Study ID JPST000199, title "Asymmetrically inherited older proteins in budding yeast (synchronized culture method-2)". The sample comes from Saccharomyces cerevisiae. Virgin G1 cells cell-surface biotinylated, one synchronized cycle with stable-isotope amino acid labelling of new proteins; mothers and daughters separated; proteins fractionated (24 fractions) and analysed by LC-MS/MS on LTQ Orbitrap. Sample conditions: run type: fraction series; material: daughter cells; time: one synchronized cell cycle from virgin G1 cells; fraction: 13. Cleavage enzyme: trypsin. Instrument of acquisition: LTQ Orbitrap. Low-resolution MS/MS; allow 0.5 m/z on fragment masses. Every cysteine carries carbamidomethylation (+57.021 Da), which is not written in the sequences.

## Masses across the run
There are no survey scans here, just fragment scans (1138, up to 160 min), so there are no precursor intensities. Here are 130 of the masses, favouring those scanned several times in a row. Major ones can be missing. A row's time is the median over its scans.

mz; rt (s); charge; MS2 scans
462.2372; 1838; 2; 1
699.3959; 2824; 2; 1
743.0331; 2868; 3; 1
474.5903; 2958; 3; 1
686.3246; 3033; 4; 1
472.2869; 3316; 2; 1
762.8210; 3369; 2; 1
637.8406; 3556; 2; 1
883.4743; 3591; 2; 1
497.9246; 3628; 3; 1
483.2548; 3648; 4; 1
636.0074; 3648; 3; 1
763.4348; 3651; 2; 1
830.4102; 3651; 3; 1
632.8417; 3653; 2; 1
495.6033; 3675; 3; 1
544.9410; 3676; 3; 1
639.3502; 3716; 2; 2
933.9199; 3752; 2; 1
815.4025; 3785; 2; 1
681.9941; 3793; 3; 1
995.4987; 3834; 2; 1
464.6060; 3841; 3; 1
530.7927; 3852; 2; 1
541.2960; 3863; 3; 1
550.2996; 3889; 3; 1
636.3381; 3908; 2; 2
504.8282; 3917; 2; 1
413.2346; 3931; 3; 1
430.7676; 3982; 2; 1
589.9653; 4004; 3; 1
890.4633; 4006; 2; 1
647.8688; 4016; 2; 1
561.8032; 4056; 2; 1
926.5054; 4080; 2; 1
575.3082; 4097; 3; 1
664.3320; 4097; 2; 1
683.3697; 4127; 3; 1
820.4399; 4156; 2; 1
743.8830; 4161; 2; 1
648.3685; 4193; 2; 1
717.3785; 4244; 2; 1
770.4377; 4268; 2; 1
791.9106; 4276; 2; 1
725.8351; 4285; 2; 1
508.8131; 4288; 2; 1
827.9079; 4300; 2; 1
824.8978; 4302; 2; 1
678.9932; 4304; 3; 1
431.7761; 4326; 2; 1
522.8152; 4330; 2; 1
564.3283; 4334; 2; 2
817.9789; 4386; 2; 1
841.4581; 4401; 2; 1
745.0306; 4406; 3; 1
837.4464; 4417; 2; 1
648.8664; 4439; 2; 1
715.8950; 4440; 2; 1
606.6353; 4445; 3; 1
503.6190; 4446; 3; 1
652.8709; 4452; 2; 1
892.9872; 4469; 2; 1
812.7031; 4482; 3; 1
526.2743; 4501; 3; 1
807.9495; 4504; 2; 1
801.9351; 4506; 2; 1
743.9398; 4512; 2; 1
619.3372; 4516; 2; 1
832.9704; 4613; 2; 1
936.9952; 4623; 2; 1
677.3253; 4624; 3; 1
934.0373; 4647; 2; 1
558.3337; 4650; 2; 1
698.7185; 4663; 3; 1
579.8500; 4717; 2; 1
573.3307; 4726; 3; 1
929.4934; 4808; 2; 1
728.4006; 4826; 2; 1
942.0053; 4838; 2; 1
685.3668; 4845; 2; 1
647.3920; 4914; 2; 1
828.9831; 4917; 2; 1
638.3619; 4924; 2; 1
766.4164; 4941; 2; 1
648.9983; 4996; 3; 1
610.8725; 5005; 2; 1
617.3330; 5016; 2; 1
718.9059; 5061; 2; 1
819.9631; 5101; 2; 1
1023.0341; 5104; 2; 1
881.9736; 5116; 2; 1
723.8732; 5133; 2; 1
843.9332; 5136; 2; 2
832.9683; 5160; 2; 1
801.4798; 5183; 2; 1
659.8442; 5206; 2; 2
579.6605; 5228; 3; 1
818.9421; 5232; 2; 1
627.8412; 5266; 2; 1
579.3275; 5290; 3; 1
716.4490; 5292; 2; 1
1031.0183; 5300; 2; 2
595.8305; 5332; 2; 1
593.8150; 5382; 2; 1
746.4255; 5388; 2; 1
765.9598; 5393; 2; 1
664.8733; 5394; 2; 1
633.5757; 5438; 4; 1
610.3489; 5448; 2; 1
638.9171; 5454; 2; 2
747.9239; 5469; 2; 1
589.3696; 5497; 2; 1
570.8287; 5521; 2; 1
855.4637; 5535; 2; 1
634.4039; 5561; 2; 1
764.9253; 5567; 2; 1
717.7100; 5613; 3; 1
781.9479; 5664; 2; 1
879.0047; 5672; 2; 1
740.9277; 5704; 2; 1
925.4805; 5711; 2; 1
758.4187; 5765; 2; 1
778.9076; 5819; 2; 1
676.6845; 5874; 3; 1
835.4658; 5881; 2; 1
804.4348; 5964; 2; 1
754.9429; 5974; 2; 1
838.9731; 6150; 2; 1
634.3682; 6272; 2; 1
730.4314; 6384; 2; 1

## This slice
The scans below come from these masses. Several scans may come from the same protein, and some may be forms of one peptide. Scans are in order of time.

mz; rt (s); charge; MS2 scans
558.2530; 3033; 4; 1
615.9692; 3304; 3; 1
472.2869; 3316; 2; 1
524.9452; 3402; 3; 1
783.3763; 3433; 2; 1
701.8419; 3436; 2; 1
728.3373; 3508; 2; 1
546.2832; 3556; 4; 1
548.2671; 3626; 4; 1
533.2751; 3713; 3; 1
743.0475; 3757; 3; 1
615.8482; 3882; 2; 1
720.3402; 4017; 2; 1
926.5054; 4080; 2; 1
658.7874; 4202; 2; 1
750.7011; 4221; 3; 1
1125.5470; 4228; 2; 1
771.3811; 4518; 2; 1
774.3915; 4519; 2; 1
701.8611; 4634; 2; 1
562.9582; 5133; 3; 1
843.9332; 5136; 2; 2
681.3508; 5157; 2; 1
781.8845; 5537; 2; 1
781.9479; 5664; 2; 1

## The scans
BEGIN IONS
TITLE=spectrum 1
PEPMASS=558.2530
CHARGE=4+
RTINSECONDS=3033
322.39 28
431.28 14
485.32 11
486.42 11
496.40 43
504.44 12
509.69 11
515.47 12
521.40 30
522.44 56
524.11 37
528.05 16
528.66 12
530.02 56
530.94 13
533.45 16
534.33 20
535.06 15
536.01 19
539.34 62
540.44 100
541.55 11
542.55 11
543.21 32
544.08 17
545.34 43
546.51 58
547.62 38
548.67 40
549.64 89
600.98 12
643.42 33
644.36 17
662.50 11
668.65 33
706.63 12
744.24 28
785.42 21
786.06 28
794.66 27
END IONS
ID: INHWMYHHHDDTPDGINK (90%)
From: 3',5'-cyclic-nucleotide phosphodiesterase 2 (PDE2, P06776)
Fragment ions:
mz,ion
322.39,y6^2+
431.28,y4
496.40,b11^3+
530.02,b12^3+
534.33,b4-17
546.51,y5
643.42,y6
644.36,y6 isotope
668.65,y16^3+
706.63,y17^3+
744.24,b11^2+ or y7
794.66,b12^2+

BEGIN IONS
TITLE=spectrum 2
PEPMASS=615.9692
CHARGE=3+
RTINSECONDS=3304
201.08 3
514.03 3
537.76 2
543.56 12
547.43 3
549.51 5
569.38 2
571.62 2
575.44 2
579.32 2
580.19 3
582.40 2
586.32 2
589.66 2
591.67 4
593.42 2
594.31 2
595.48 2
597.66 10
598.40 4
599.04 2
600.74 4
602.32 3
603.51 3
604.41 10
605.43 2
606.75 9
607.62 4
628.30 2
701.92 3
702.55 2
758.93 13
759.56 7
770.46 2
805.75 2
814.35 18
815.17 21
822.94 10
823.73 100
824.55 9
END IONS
ID: TVENFNDHLSNSGHIR(+6) (99%)
From: Ubiquitin carboxyl-terminal hydrolase 2 (UBP2, Q01476)
Fragment ions:
mz,ion
201.08,b2
514.03,y9^2+
543.56,y14-18^3+
549.51,y14^3+
571.62,y10^2+
575.44,y5
579.32,b10^2+
701.92,y12^2+
758.93,y13^2+
823.73,y14^2+

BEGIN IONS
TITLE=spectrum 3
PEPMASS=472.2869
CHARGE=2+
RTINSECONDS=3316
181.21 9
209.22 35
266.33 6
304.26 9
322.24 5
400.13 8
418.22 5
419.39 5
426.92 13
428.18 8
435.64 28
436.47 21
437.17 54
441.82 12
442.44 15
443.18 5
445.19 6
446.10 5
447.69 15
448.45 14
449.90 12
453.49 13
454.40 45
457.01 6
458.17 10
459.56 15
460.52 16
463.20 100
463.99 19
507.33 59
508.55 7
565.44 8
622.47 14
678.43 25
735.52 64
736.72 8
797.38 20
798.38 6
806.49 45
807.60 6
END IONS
ID: HAIDAGILK(+6) (99%)
From: Glutamate synthase [NADH] (GLT1, Q12680)
Fragment ions:
mz,ion
181.21,a2
209.22,b2
266.33,y2
304.26,b3-18
322.24,b3
437.17,b4
463.20,precursor-18^2+
507.33,y5
565.44,b6
622.47,y6
678.43,b7
735.52,y7
736.72,y7 isotope
806.49,y8
807.60,y8 isotope

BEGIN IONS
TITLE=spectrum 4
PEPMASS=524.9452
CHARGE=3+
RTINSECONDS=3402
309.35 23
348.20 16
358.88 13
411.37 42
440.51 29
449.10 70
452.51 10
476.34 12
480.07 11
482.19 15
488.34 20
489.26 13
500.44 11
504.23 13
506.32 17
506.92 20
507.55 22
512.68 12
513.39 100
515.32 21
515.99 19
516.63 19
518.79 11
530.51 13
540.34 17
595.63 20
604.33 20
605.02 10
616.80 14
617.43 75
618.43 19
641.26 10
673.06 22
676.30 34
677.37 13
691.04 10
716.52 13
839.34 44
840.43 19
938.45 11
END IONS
ID: EVHQAEYVSLHVR(+6) (99%)
From: N-terminal acetyltransferase A complex catalytic subunit ARD1 (ARD1, P07347)
Fragment ions:
mz,ion
309.35,y5^2+
358.88,y6^2+
440.51,y7^2+
449.10,y11^3+
482.19,y12^3+
513.39,b9-18^2+ or y4-17
530.51,y4
540.34,y9^2+
604.33,y10^2+
617.43,y5
618.43,y5 isotope
673.06,y11^2+
676.30,b6-18
677.37,b6-18 isotope
716.52,y6
839.34,b7-18
840.43,b7-18 isotope
938.45,b8-18

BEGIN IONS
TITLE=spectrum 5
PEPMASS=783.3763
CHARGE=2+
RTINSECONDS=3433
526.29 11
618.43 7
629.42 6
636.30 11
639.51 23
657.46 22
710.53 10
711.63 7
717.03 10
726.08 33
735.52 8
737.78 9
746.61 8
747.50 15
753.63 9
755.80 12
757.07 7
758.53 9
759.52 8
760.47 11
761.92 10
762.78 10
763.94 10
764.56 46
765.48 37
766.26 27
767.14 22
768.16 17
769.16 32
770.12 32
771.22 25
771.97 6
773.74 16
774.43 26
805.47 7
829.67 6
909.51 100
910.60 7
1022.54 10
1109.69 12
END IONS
ID: DFGHSIPGHGGITDR (90%)
From: Phosphatidate cytidylyltransferase (CDS1, P38221)
Fragment ions:
mz,ion
526.29,b5-18
618.43,y6
629.42,a6
639.51,b6-18
657.46,b6
726.08,y14^2+
774.43,precursor-18^2+
909.51,y9
910.60,y9 isotope
1022.54,y10
1109.69,y11

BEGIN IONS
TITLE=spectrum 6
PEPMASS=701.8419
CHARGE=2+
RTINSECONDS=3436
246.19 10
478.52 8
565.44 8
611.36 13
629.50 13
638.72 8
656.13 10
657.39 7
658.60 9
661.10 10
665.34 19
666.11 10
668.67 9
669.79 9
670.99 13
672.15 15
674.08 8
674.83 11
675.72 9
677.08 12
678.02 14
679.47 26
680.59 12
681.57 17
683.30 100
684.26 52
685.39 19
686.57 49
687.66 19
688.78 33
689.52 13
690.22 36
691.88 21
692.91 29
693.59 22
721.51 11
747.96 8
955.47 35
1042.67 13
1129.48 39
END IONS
ID: CISSPHFQVAEK (90%)
From: Serine/threonine-protein phosphatase 2A 56 kDa regulatory subunit delta isoform (RTS1, P38903)
Fragment ions:
mz,ion
246.19,a2
478.52,y8^2+
565.44,y10^2+
692.91,precursor-18^2+
721.51,y6
955.47,y8
1042.67,y9
1129.48,y10

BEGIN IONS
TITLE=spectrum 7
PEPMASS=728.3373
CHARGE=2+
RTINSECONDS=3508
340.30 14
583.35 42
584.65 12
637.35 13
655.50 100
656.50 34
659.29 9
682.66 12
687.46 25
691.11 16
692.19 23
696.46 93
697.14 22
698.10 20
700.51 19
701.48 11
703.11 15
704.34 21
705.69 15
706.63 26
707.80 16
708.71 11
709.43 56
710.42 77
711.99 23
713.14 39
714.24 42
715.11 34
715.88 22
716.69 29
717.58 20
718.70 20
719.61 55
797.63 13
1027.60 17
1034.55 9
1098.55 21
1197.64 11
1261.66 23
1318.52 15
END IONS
ID: HGYATEVM(ox)AASFR (90%)
From: Transaldolase NQM1 (NQM1, P53228)
Fragment ions:
mz,ion
340.30,b3-18
659.29,b6
719.61,precursor-18^2+
797.63,y7
1027.60,y9
1098.55,y10
1261.66,y11
1318.52,y12

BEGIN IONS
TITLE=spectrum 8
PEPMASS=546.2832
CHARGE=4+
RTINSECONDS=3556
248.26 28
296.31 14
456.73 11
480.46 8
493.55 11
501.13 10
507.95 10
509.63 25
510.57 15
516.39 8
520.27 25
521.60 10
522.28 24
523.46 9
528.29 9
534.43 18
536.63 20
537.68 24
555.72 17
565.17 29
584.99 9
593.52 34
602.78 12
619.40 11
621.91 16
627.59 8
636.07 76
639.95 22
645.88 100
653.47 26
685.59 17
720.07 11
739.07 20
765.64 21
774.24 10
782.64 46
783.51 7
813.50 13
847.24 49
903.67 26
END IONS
ID: LR(+6)DEVSGNHLHVCYIETK(+6) (75%) or anything else (25%)
From: Transposon Ty1-ER2 Gag-Pol polyprotein (TY1B-ER2, Q03619) (or a close relative), if the peptide is right
Fragment ions:
mz,ion
248.26,a2
507.95,b9^2+
520.27,b4
528.29,y8^2+
584.99,y9^2+
619.40,b5
653.47,y10^2+
739.07,y12^2+
782.64,y13^2+

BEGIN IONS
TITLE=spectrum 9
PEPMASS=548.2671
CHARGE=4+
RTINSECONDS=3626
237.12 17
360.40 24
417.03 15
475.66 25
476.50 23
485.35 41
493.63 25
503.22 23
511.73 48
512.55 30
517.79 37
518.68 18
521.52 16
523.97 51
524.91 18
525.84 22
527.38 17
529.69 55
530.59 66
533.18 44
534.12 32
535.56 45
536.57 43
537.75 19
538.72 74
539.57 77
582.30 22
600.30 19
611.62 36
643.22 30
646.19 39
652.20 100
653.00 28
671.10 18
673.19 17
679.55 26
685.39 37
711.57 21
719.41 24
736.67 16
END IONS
ID: HVGVTQFHSLDHLHEYDR (99%)
From: Ubiquitin carboxyl-terminal hydrolase 2 (UBP2, Q01476)
Fragment ions:
mz,ion
237.12,b2
360.40,y5^2+
523.97,y12^3+
582.30,y4
611.62,b11^2+
643.22,y10^2+
652.20,y16^3+
685.39,y17^3+
711.57,y11^2+
719.41,y5
736.67,b13^2+

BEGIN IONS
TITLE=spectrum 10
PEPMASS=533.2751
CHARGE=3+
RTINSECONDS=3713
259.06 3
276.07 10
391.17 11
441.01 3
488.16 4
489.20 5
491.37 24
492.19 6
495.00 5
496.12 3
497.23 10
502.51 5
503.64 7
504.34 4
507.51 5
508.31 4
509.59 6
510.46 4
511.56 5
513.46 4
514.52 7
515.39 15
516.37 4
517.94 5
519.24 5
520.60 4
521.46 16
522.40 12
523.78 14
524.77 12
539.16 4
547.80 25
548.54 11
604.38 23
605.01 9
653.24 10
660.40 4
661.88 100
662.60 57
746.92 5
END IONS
ID: DCDIITVHSLHGPK(+6) (85%) or anything else (15%)
From: Prephenate dehydrogenase [NADP(+)] (TYR1, P20049)
Fragment ions:
mz,ion
276.07,b2
391.17,b3 or y7^2+
491.37,y9^2+
504.34,b4
521.46,b9^2+
547.80,y10^2+
604.38,y11^2+
661.88,y12^2+

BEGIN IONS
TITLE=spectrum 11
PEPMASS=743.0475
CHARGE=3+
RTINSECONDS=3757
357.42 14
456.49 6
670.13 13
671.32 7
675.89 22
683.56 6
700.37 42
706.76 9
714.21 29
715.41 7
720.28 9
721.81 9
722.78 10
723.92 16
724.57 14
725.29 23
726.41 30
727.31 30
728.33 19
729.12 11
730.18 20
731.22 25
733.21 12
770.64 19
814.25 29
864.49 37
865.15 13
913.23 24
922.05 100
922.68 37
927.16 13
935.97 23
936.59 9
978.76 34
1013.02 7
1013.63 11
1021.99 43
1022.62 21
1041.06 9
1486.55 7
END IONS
ID: SPSIDTSSSESNSLHHVVPIK(+6) (90%)
From: Transposon Ty1-ER2 Gag-Pol polyprotein (TY1B-ER2, Q03619) (or a close relative)
Fragment ions:
mz,ion
683.56,y12^2+
714.21,y20^3+
726.41,y13^2+
770.64,y14^2+
814.25,y15^2+
864.49,y16^2+
913.23,y17-18^2+
922.05,y17^2+
978.76,y18^2+
1013.02,y19-18^2+
1021.99,y19^2+

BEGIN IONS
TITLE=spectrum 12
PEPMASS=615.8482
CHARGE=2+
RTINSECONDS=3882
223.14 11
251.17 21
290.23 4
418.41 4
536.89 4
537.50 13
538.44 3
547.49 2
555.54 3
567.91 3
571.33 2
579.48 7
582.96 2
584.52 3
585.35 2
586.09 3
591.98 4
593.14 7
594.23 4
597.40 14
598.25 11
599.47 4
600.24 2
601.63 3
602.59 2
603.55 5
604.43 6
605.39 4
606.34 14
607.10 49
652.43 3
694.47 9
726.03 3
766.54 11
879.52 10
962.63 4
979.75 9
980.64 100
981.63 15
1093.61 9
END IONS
ID: HITINDLSVGR(+6) (99%)
From: Peroxiredoxin TSA2 (TSA2, Q04120)
Fragment ions:
mz,ion
223.14,a2
251.17,b2
537.50,y5
538.44,y5 isotope
547.49,y10^2+
579.48,b5
607.10,precursor-18^2+
652.43,y6
694.47,b6
766.54,y7
879.52,y8
962.63,y9-18
980.64,y9
981.63,y9 isotope
1093.61,y10

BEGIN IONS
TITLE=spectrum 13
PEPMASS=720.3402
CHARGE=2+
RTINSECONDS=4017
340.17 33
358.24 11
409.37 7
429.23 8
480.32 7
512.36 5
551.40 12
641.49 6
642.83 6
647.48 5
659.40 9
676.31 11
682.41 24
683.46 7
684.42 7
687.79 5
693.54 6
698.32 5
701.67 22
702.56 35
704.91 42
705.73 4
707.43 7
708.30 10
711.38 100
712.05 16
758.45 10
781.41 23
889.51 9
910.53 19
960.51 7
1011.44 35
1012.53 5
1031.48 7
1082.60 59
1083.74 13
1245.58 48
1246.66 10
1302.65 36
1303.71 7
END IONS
Compared with scan 7, this peptide measures about 15.99 Da lighter. Recurring here: scan 7's b6. Shifted by that mass: scan 7's y7 to 781.41, y9 to 1011.44, y10 to 1082.60, y11 to 1245.58, y12 to 1302.65.
ID: HGYATEVMAASFR (99%)
From: Transaldolase NQM1 (NQM1, P53228)
Fragment ions:
mz,ion
340.17,b3-18
358.24,b3
409.37,y3
429.23,b4
480.32,y4
512.36,b5-18
551.40,y5
641.49,b6-18
642.83,y12-18^2+
659.40,b6
682.41,y6
683.46,y6 isotope
711.38,precursor-18^2+
758.45,b7
781.41,y7
889.51,b8
910.53,y8
960.51,b9
1011.44,y9
1012.53,y9 isotope
1031.48,b10
1082.60,y10
1083.74,y10 isotope
1245.58,y11
1246.66,y11 isotope
1302.65,y12
1303.71,y12 isotope

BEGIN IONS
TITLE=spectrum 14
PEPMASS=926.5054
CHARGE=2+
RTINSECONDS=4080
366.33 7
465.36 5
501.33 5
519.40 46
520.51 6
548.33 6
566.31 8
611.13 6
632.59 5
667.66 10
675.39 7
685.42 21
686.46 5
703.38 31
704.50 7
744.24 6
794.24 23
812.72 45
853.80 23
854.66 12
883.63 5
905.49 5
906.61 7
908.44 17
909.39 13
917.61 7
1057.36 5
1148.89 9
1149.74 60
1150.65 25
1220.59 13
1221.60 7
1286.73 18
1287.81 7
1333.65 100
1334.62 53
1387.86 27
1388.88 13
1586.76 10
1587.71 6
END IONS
ID: VEHVTHPEQYIPGVLK(+6) (99%)
From: Nucleolar GTP-binding protein 2 (NOG2, P53742)
Fragment ions:
mz,ion
366.33,b3
465.36,b4
501.33,y5-18
519.40,y5
520.51,y5 isotope
548.33,b5-18
566.31,b5
632.59,y6
667.66,b11^2+
675.39,a6
685.42,b6-18 or y12-18^2+
703.38,b6
704.50,b6 isotope
794.24,b14^2+
812.72,y14^2+
905.49,y8-18
906.61,y8-17
917.61,precursor-18^2+
1149.74,y10
1150.65,y10 isotope
1220.59,b10
1221.60,b10 isotope
1286.73,y11
1287.81,y11 isotope
1333.65,b11
1334.62,b11 isotope
1387.86,y12
1388.88,y12 isotope
1586.76,b14
1587.71,b14 isotope

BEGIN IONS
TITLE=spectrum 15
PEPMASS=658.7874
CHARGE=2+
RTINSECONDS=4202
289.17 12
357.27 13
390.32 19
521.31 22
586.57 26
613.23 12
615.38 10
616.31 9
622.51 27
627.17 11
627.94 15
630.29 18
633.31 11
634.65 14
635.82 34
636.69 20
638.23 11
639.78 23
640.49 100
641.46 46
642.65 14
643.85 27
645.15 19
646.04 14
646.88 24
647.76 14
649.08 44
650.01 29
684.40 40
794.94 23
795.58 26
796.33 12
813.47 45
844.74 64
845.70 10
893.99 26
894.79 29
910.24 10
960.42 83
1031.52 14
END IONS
ID: GNNAFEYMTGGR (99%)
From: Glutamate synthase [NADH] (GLT1, Q12680)
Fragment ions:
mz,ion
289.17,y3
357.27,b4
390.32,y4
521.31,y5
615.38,b6-18
630.29,y11^2+
633.31,b6
684.40,y6
796.33,b7
813.47,y7
960.42,y8
1031.52,y9

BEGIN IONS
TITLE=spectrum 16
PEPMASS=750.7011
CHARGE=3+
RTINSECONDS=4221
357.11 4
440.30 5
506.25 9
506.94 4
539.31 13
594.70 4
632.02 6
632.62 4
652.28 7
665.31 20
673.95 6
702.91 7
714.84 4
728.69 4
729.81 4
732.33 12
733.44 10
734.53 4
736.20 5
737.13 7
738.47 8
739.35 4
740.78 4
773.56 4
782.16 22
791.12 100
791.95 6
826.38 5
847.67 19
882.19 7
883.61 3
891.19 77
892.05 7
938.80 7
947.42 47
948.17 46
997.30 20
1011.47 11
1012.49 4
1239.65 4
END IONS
ID: SGLVLSLPHGYDGQGPEHSSGR (90%)
From: 2-oxoglutarate dehydrogenase, mitochondrial (KGD1, P20967)
Fragment ions:
mz,ion
357.11,b4
506.25,y10^2+
539.31,b6-18
702.91,y20^3+
732.33,b15-18^2+
782.16,y15-18^2+ or y15-17^2+
791.12,y15^2+
826.38,y8
847.67,y16^2+
891.19,y17^2+
947.42,y18^2+
997.30,y19^2+
1011.47,y10
1012.49,y10 isotope
1239.65,b12

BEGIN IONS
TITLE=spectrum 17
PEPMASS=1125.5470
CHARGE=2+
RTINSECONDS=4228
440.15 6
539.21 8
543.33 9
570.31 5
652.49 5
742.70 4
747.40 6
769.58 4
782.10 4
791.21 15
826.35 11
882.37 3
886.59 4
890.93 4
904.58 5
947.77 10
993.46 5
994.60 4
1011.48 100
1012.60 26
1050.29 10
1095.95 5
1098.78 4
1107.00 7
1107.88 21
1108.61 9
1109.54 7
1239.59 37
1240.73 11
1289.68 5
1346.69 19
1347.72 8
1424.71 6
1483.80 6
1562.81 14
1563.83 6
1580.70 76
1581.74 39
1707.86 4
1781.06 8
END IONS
Same neutral mass as scan 16, at another charge and at about the same time. The peaks in common include scan 16's b12, y8, y10, y15^2+, y17^2+ and y18^2+.
ID: SGLVLSLPHGYDGQGPEHSSGR (90%)
From: 2-oxoglutarate dehydrogenase, mitochondrial (KGD1, P20967)
Fragment ions:
mz,ion
539.21,b6-18
543.33,y5
652.49,b7-18
742.70,y14^2+
769.58,y7
791.21,y15^2+
826.35,y8
886.59,b9-18
890.93,y17^2+
904.58,b9
947.77,y18^2+
993.46,y10-18
1011.48,y10
1012.60,y10 isotope
1108.61,y11-18
1239.59,b12
1240.73,b12 isotope
1289.68,y12
1346.69,y13
1347.72,y13 isotope
1424.71,b14
1483.80,y14
1562.81,y15-18
1563.83,y15-18 isotope
1580.70,y15
1581.74,y15 isotope
1707.86,b17
1781.06,y17

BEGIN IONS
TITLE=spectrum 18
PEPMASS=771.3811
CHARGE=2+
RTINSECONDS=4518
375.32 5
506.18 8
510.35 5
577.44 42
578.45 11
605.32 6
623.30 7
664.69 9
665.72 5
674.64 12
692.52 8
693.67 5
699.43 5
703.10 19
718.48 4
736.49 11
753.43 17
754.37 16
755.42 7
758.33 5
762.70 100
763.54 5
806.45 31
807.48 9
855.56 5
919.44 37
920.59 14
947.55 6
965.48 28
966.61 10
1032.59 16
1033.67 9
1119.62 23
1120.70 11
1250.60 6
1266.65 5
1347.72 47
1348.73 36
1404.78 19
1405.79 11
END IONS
ID: HGPMSLINDAMVTR (99%)
From: Small nuclear ribonucleoprotein Sm D2 (SMD2, Q06217)
Fragment ions:
mz,ion
375.32,y3
506.18,y4
510.35,b5
577.44,y5
578.45,y5 isotope
605.32,b6-18
623.30,b6
674.64,y12^2+
692.52,y6
693.67,y6 isotope
703.10,y13^2+
718.48,b7-18
736.49,b7
762.70,precursor-18^2+
806.45,y7
807.48,y7 isotope
919.44,y8
920.59,y8 isotope
947.55,b9-18
965.48,b9
966.61,b9 isotope
1032.59,y9
1033.67,y9 isotope
1119.62,y10
1120.70,y10 isotope
1250.60,y11
1266.65,b12
1347.72,y12
1348.73,y12 isotope
1404.78,y13
1405.79,y13 isotope

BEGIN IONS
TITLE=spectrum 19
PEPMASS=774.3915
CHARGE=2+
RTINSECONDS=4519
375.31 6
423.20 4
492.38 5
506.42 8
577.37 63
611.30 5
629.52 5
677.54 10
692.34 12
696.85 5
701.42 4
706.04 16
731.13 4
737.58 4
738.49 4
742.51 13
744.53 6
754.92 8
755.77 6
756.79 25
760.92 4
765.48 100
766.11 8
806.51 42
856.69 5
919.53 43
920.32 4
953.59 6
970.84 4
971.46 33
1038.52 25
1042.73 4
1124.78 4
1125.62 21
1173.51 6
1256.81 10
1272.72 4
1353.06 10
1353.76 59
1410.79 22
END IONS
Relative to scan 18, the neutral mass is about 6.02 Da heavier. Shifted by that mass, divided by the ion's charge: scan 18's y9 to 1038.52, y10 to 1125.62, y11 to 1256.81, y12 to 1353.76, y12^2+ to 677.54.
ID: HGPMSLINDAMVTR(+6) (70%) or anything else (30%)
From: Small nuclear ribonucleoprotein Sm D2 (SMD2, Q06217), if the peptide is right
Fragment ions:
mz,ion
423.20,b4
492.38,b5-18
677.54,y12^2+
706.04,y13^2+
765.48,precursor-18^2+
1038.52,y9
1125.62,y10
1256.81,y11
1353.76,y12
1410.79,y13

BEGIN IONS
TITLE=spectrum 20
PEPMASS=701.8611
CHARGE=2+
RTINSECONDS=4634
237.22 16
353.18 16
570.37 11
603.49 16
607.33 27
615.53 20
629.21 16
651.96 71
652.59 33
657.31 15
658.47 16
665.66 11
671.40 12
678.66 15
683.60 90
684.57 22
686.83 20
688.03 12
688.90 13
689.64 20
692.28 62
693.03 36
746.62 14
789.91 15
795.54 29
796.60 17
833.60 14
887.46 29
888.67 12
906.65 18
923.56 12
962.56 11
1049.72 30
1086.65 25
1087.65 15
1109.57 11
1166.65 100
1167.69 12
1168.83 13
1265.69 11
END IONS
ID: HVGFELLSMGNAK (99%)
From: Signal recognition particle subunit SRP72 (SRP72, P38688)
Fragment ions:
mz,ion
237.22,b2
570.37,b5
607.33,y6
683.60,b6
684.57,b6 isotope
833.60,y8
962.56,y9
1109.57,y10
1166.65,y11
1167.69,y11 isotope
1265.69,y12

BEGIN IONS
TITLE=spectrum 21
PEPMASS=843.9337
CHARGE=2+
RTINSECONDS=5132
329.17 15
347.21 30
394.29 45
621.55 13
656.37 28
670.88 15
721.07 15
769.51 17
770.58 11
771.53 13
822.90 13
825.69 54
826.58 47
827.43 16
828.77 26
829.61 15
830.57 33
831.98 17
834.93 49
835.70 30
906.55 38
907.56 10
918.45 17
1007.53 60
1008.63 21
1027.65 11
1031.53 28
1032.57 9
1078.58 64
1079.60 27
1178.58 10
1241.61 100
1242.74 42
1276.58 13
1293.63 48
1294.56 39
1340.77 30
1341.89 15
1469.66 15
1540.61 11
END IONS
ID: CSVVYATHIFDGLAK(+6) (99%)
From: CCR4-associated factor 16 (CAF16, P43569)
Fragment ions:
mz,ion
329.17,b3-18
347.21,b3
394.29,y4
621.55,y11^2+
656.37,y6
670.88,y12^2+
769.51,y7
834.93,precursor-18^2+
906.55,y8
907.56,y8 isotope
918.45,b8
1007.53,y9
1008.63,y9 isotope
1031.53,b9
1032.57,b9 isotope
1078.58,y10
1079.60,y10 isotope
1178.58,b10
1241.61,y11
1242.74,y11 isotope
1293.63,b11
1294.56,b11 isotope
1340.77,y12
1341.89,y12 isotope

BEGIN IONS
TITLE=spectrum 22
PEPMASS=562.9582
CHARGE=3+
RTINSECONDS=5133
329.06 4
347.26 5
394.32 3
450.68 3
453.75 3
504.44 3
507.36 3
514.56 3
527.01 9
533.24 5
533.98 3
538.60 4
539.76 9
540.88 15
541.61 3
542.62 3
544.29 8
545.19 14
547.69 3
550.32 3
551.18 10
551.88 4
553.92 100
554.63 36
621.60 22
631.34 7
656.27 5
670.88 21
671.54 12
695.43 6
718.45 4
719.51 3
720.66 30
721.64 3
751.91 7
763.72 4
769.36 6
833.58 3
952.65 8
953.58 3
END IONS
Same neutral mass as scan 21, at another charge and at about the same time. Recurring here: that scan's b3, y4, y6, y7, y11^2+ and y12^2+.
ID: CSVVYATHIFDGLAK(+6) (99%)
From: CCR4-associated factor 16 (CAF16, P43569)
Fragment ions:
mz,ion
347.26,b3
394.32,y4
453.75,y8^2+
504.44,y9^2+
539.76,y10^2+
621.60,y11^2+
656.27,y6
670.88,y12^2+
720.66,y13^2+
769.36,y7

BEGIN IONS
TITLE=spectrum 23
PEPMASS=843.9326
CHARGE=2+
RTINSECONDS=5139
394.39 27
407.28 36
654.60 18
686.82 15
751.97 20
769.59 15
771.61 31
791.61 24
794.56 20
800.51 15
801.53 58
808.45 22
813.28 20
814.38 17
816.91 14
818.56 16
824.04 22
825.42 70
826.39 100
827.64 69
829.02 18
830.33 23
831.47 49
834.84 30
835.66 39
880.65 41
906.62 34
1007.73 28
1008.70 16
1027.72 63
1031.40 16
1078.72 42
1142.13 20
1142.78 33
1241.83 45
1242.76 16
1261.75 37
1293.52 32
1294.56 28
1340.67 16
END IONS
The same precursor as scan 21 and at about the same time. The peaks in common include that scan's y4, y7, y8, y9, y10 and y11.
ID: CSVVYATHIFDGLAK(+6) (99%)
From: CCR4-associated factor 16 (CAF16, P43569)
Fragment ions:
mz,ion
394.39,y4
769.59,y7
834.84,precursor-18^2+
906.62,y8
1007.73,y9
1008.70,y9 isotope
1078.72,y10
1241.83,y11
1242.76,y11 isotope

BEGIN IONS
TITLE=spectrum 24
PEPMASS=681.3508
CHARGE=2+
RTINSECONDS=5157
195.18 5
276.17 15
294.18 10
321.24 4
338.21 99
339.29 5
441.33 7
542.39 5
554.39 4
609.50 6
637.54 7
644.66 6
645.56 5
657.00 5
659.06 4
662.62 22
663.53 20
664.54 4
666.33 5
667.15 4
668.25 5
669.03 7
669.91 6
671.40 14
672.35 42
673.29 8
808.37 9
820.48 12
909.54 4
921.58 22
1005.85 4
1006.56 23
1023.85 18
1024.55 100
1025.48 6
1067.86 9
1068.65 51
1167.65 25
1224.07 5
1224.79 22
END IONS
ID: HGVFTFLTDYR(+6) (99%)
From: Dolichyl-diphosphooligosaccharide--protein glycosyltransferase subunit WBP1 (WBP1, P33767)
Fragment ions:
mz,ion
195.18,b2
276.17,b3-18
294.18,b3
542.39,b5
671.40,b6-18
672.35,precursor-18^2+
820.48,y6
921.58,y7
1068.65,y8
1167.65,y9
1224.79,y10

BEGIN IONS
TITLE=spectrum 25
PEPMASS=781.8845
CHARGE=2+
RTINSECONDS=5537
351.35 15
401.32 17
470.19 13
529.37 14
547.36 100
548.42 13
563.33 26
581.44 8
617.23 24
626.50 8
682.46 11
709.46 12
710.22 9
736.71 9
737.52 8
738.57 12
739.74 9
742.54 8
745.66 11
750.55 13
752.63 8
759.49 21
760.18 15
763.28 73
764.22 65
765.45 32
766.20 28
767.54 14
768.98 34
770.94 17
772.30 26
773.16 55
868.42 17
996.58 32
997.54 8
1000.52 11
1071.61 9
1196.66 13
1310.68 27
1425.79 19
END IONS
ID: HDNTVQWLAMWR(+6) (99%)
From: DNA topoisomerase 1 (TOP1, P04786)
Fragment ions:
mz,ion
682.46,y5
773.16,precursor-18^2+
868.42,y6
996.58,y7
997.54,y7 isotope
1196.66,y9
1310.68,y10
1425.79,y11

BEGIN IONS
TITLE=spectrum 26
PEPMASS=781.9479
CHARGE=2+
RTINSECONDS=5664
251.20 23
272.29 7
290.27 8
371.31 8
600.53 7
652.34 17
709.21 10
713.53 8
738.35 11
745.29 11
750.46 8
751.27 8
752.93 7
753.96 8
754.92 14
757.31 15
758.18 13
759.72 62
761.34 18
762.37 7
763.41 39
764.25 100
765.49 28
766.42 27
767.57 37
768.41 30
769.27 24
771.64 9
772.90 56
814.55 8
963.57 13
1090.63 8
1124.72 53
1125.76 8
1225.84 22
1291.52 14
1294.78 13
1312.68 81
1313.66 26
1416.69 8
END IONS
ID: HLSTPQDALLNLIK (99%)
From: Superkiller protein 3 (SKI3, P17883)
Fragment ions:
mz,ion
251.20,b2
600.53,y5
652.34,b12^2+
709.21,b13^2+
713.53,y6
761.34,b7-18
767.57,y7-17
772.90,precursor-18^2+
963.57,b9
1124.72,y10
1125.76,y10 isotope
1225.84,y11
1294.78,y12-18
1312.68,y12
1313.66,y12 isotope
1416.69,b13

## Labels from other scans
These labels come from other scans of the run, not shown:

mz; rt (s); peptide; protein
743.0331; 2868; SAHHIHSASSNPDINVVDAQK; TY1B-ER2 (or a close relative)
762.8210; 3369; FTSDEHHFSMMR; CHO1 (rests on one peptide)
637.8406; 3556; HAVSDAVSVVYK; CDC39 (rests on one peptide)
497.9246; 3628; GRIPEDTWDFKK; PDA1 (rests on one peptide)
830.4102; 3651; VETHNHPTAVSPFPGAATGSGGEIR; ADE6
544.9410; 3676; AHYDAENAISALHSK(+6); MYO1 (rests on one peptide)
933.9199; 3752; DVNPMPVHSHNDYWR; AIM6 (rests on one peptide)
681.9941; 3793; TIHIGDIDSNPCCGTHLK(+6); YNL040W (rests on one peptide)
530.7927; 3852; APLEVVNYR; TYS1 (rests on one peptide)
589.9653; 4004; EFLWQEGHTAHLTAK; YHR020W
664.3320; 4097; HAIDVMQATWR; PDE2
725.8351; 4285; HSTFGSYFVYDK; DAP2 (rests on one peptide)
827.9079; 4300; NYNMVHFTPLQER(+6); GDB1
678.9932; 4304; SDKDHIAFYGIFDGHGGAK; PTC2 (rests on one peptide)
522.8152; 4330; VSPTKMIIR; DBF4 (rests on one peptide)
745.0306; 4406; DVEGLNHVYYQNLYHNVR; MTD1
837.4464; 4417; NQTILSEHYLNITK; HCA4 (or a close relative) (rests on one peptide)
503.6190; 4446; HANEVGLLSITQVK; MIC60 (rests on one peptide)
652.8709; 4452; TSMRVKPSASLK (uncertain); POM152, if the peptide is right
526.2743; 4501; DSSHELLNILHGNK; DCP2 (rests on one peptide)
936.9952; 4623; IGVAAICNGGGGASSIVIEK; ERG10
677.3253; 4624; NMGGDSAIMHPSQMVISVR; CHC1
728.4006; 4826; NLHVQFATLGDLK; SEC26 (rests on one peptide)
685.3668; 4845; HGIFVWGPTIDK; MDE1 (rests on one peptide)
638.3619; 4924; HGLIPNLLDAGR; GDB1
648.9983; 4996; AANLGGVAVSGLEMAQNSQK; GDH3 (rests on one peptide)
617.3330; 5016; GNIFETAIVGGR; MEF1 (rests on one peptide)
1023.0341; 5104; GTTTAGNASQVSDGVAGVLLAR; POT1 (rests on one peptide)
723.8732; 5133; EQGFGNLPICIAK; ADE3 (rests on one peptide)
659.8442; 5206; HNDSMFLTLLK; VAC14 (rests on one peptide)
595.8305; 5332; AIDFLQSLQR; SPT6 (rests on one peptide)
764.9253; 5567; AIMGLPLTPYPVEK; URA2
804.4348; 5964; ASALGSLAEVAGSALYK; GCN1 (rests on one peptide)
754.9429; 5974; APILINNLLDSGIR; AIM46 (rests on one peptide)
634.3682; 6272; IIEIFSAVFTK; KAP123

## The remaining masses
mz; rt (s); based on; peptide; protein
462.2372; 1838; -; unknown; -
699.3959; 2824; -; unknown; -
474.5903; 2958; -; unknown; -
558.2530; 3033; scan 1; INHWMYHHHDDTPDGINK; PDE2
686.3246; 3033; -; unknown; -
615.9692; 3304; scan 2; TVENFNDHLSNSGHIR(+6); UBP2
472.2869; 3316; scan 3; HAIDAGILK(+6); GLT1
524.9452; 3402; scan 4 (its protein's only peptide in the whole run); EVHQAEYVSLHVR(+6); ARD1 (rests on one peptide)
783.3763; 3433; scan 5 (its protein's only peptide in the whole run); DFGHSIPGHGGITDR; CDS1 (rests on one peptide)
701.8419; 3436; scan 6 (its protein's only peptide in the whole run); CISSPHFQVAEK; RTS1 (rests on one peptide)
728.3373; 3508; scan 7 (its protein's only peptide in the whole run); HGYATEVM(ox)AASFR; NQM1 (rests on one peptide)
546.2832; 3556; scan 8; LR(+6)DEVSGNHLHVCYIETK(+6) (uncertain); TY1B-ER2 (or a close relative), if the peptide is right
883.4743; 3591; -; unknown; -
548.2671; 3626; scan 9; HVGVTQFHSLDHLHEYDR; UBP2
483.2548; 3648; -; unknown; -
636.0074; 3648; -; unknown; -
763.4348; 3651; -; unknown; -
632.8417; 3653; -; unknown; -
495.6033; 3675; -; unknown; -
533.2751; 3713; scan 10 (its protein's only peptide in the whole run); DCDIITVHSLHGPK(+6); TYR1 (rests on one peptide)
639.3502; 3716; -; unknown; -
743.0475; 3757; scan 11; SPSIDTSSSESNSLHHVVPIK(+6); TY1B-ER2 (or a close relative)
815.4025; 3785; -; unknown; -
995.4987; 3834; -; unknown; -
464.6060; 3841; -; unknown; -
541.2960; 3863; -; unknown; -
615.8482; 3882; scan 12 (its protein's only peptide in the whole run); HITINDLSVGR(+6); TSA2 (rests on one peptide)
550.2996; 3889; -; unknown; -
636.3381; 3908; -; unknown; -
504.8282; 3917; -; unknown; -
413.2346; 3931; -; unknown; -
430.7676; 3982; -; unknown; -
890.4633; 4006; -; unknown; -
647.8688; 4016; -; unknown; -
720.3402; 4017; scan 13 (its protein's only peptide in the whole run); HGYATEVMAASFR; NQM1 (rests on one peptide)
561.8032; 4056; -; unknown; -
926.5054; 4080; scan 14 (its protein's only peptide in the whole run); VEHVTHPEQYIPGVLK(+6); NOG2 (rests on one peptide)
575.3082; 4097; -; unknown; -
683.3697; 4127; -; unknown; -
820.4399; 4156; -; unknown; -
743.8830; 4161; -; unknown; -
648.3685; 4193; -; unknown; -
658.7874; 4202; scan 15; GNNAFEYMTGGR; GLT1
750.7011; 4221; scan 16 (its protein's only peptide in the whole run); SGLVLSLPHGYDGQGPEHSSGR; KGD1 (rests on one peptide)
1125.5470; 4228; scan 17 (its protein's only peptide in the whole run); SGLVLSLPHGYDGQGPEHSSGR; KGD1 (rests on one peptide)
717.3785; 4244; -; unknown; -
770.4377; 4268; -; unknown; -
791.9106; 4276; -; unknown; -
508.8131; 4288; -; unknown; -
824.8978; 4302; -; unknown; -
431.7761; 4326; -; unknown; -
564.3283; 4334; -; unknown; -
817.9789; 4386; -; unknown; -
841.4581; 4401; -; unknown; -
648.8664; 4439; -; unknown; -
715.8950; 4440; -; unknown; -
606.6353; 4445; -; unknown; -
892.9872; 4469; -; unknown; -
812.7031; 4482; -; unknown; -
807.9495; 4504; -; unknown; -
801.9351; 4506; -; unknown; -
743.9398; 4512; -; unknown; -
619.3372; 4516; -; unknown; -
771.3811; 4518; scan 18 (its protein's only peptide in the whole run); HGPMSLINDAMVTR; SMD2 (rests on one peptide)
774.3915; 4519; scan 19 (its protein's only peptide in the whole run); HGPMSLINDAMVTR(+6) (uncertain); SMD2, if the peptide is right (rests on one peptide)
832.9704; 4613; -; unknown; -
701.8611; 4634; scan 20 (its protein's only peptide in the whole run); HVGFELLSMGNAK; SRP72 (rests on one peptide)
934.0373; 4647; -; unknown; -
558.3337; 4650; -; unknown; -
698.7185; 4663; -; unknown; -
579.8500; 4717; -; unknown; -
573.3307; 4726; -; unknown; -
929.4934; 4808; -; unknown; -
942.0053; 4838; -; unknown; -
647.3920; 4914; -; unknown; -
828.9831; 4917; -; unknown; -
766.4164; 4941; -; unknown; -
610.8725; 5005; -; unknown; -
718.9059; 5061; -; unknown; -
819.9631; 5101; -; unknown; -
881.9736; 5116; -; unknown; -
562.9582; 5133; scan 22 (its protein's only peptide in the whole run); CSVVYATHIFDGLAK(+6); CAF16 (rests on one peptide)
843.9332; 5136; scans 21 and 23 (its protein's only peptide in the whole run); CSVVYATHIFDGLAK(+6); CAF16 (rests on one peptide)
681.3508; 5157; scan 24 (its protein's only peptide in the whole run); HGVFTFLTDYR(+6); WBP1 (rests on one peptide)
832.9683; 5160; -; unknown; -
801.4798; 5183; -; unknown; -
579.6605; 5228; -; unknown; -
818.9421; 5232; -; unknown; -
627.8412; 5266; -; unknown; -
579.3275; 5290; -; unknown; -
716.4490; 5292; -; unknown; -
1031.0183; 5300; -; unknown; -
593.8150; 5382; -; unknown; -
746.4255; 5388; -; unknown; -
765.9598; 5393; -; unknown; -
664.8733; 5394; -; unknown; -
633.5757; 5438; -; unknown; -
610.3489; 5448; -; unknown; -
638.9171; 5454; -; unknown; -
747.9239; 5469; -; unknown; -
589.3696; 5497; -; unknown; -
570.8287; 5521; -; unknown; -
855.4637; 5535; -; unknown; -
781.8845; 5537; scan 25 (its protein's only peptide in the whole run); HDNTVQWLAMWR(+6); TOP1 (rests on one peptide)
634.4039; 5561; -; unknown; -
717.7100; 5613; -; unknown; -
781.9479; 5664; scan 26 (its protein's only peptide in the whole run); HLSTPQDALLNLIK; SKI3 (rests on one peptide)
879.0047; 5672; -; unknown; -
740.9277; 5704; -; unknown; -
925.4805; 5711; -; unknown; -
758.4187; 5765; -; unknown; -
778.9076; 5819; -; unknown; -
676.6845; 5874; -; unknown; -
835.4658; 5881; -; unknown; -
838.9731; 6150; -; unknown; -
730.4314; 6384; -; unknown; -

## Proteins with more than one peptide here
- Scans 2 and 9: 2 peptides of Ubiquitin carboxyl-terminal hydrolase 2 (UBP2, Q01476). These scans cover residues 197-214 and 770-785 of its 1272 residues.
- Scans 3 and 15: 2 peptides of Glutamate synthase [NADH] (GLT1, Q12680). These scans cover residues 774-782 and 1447-1458 of its 2145 residues.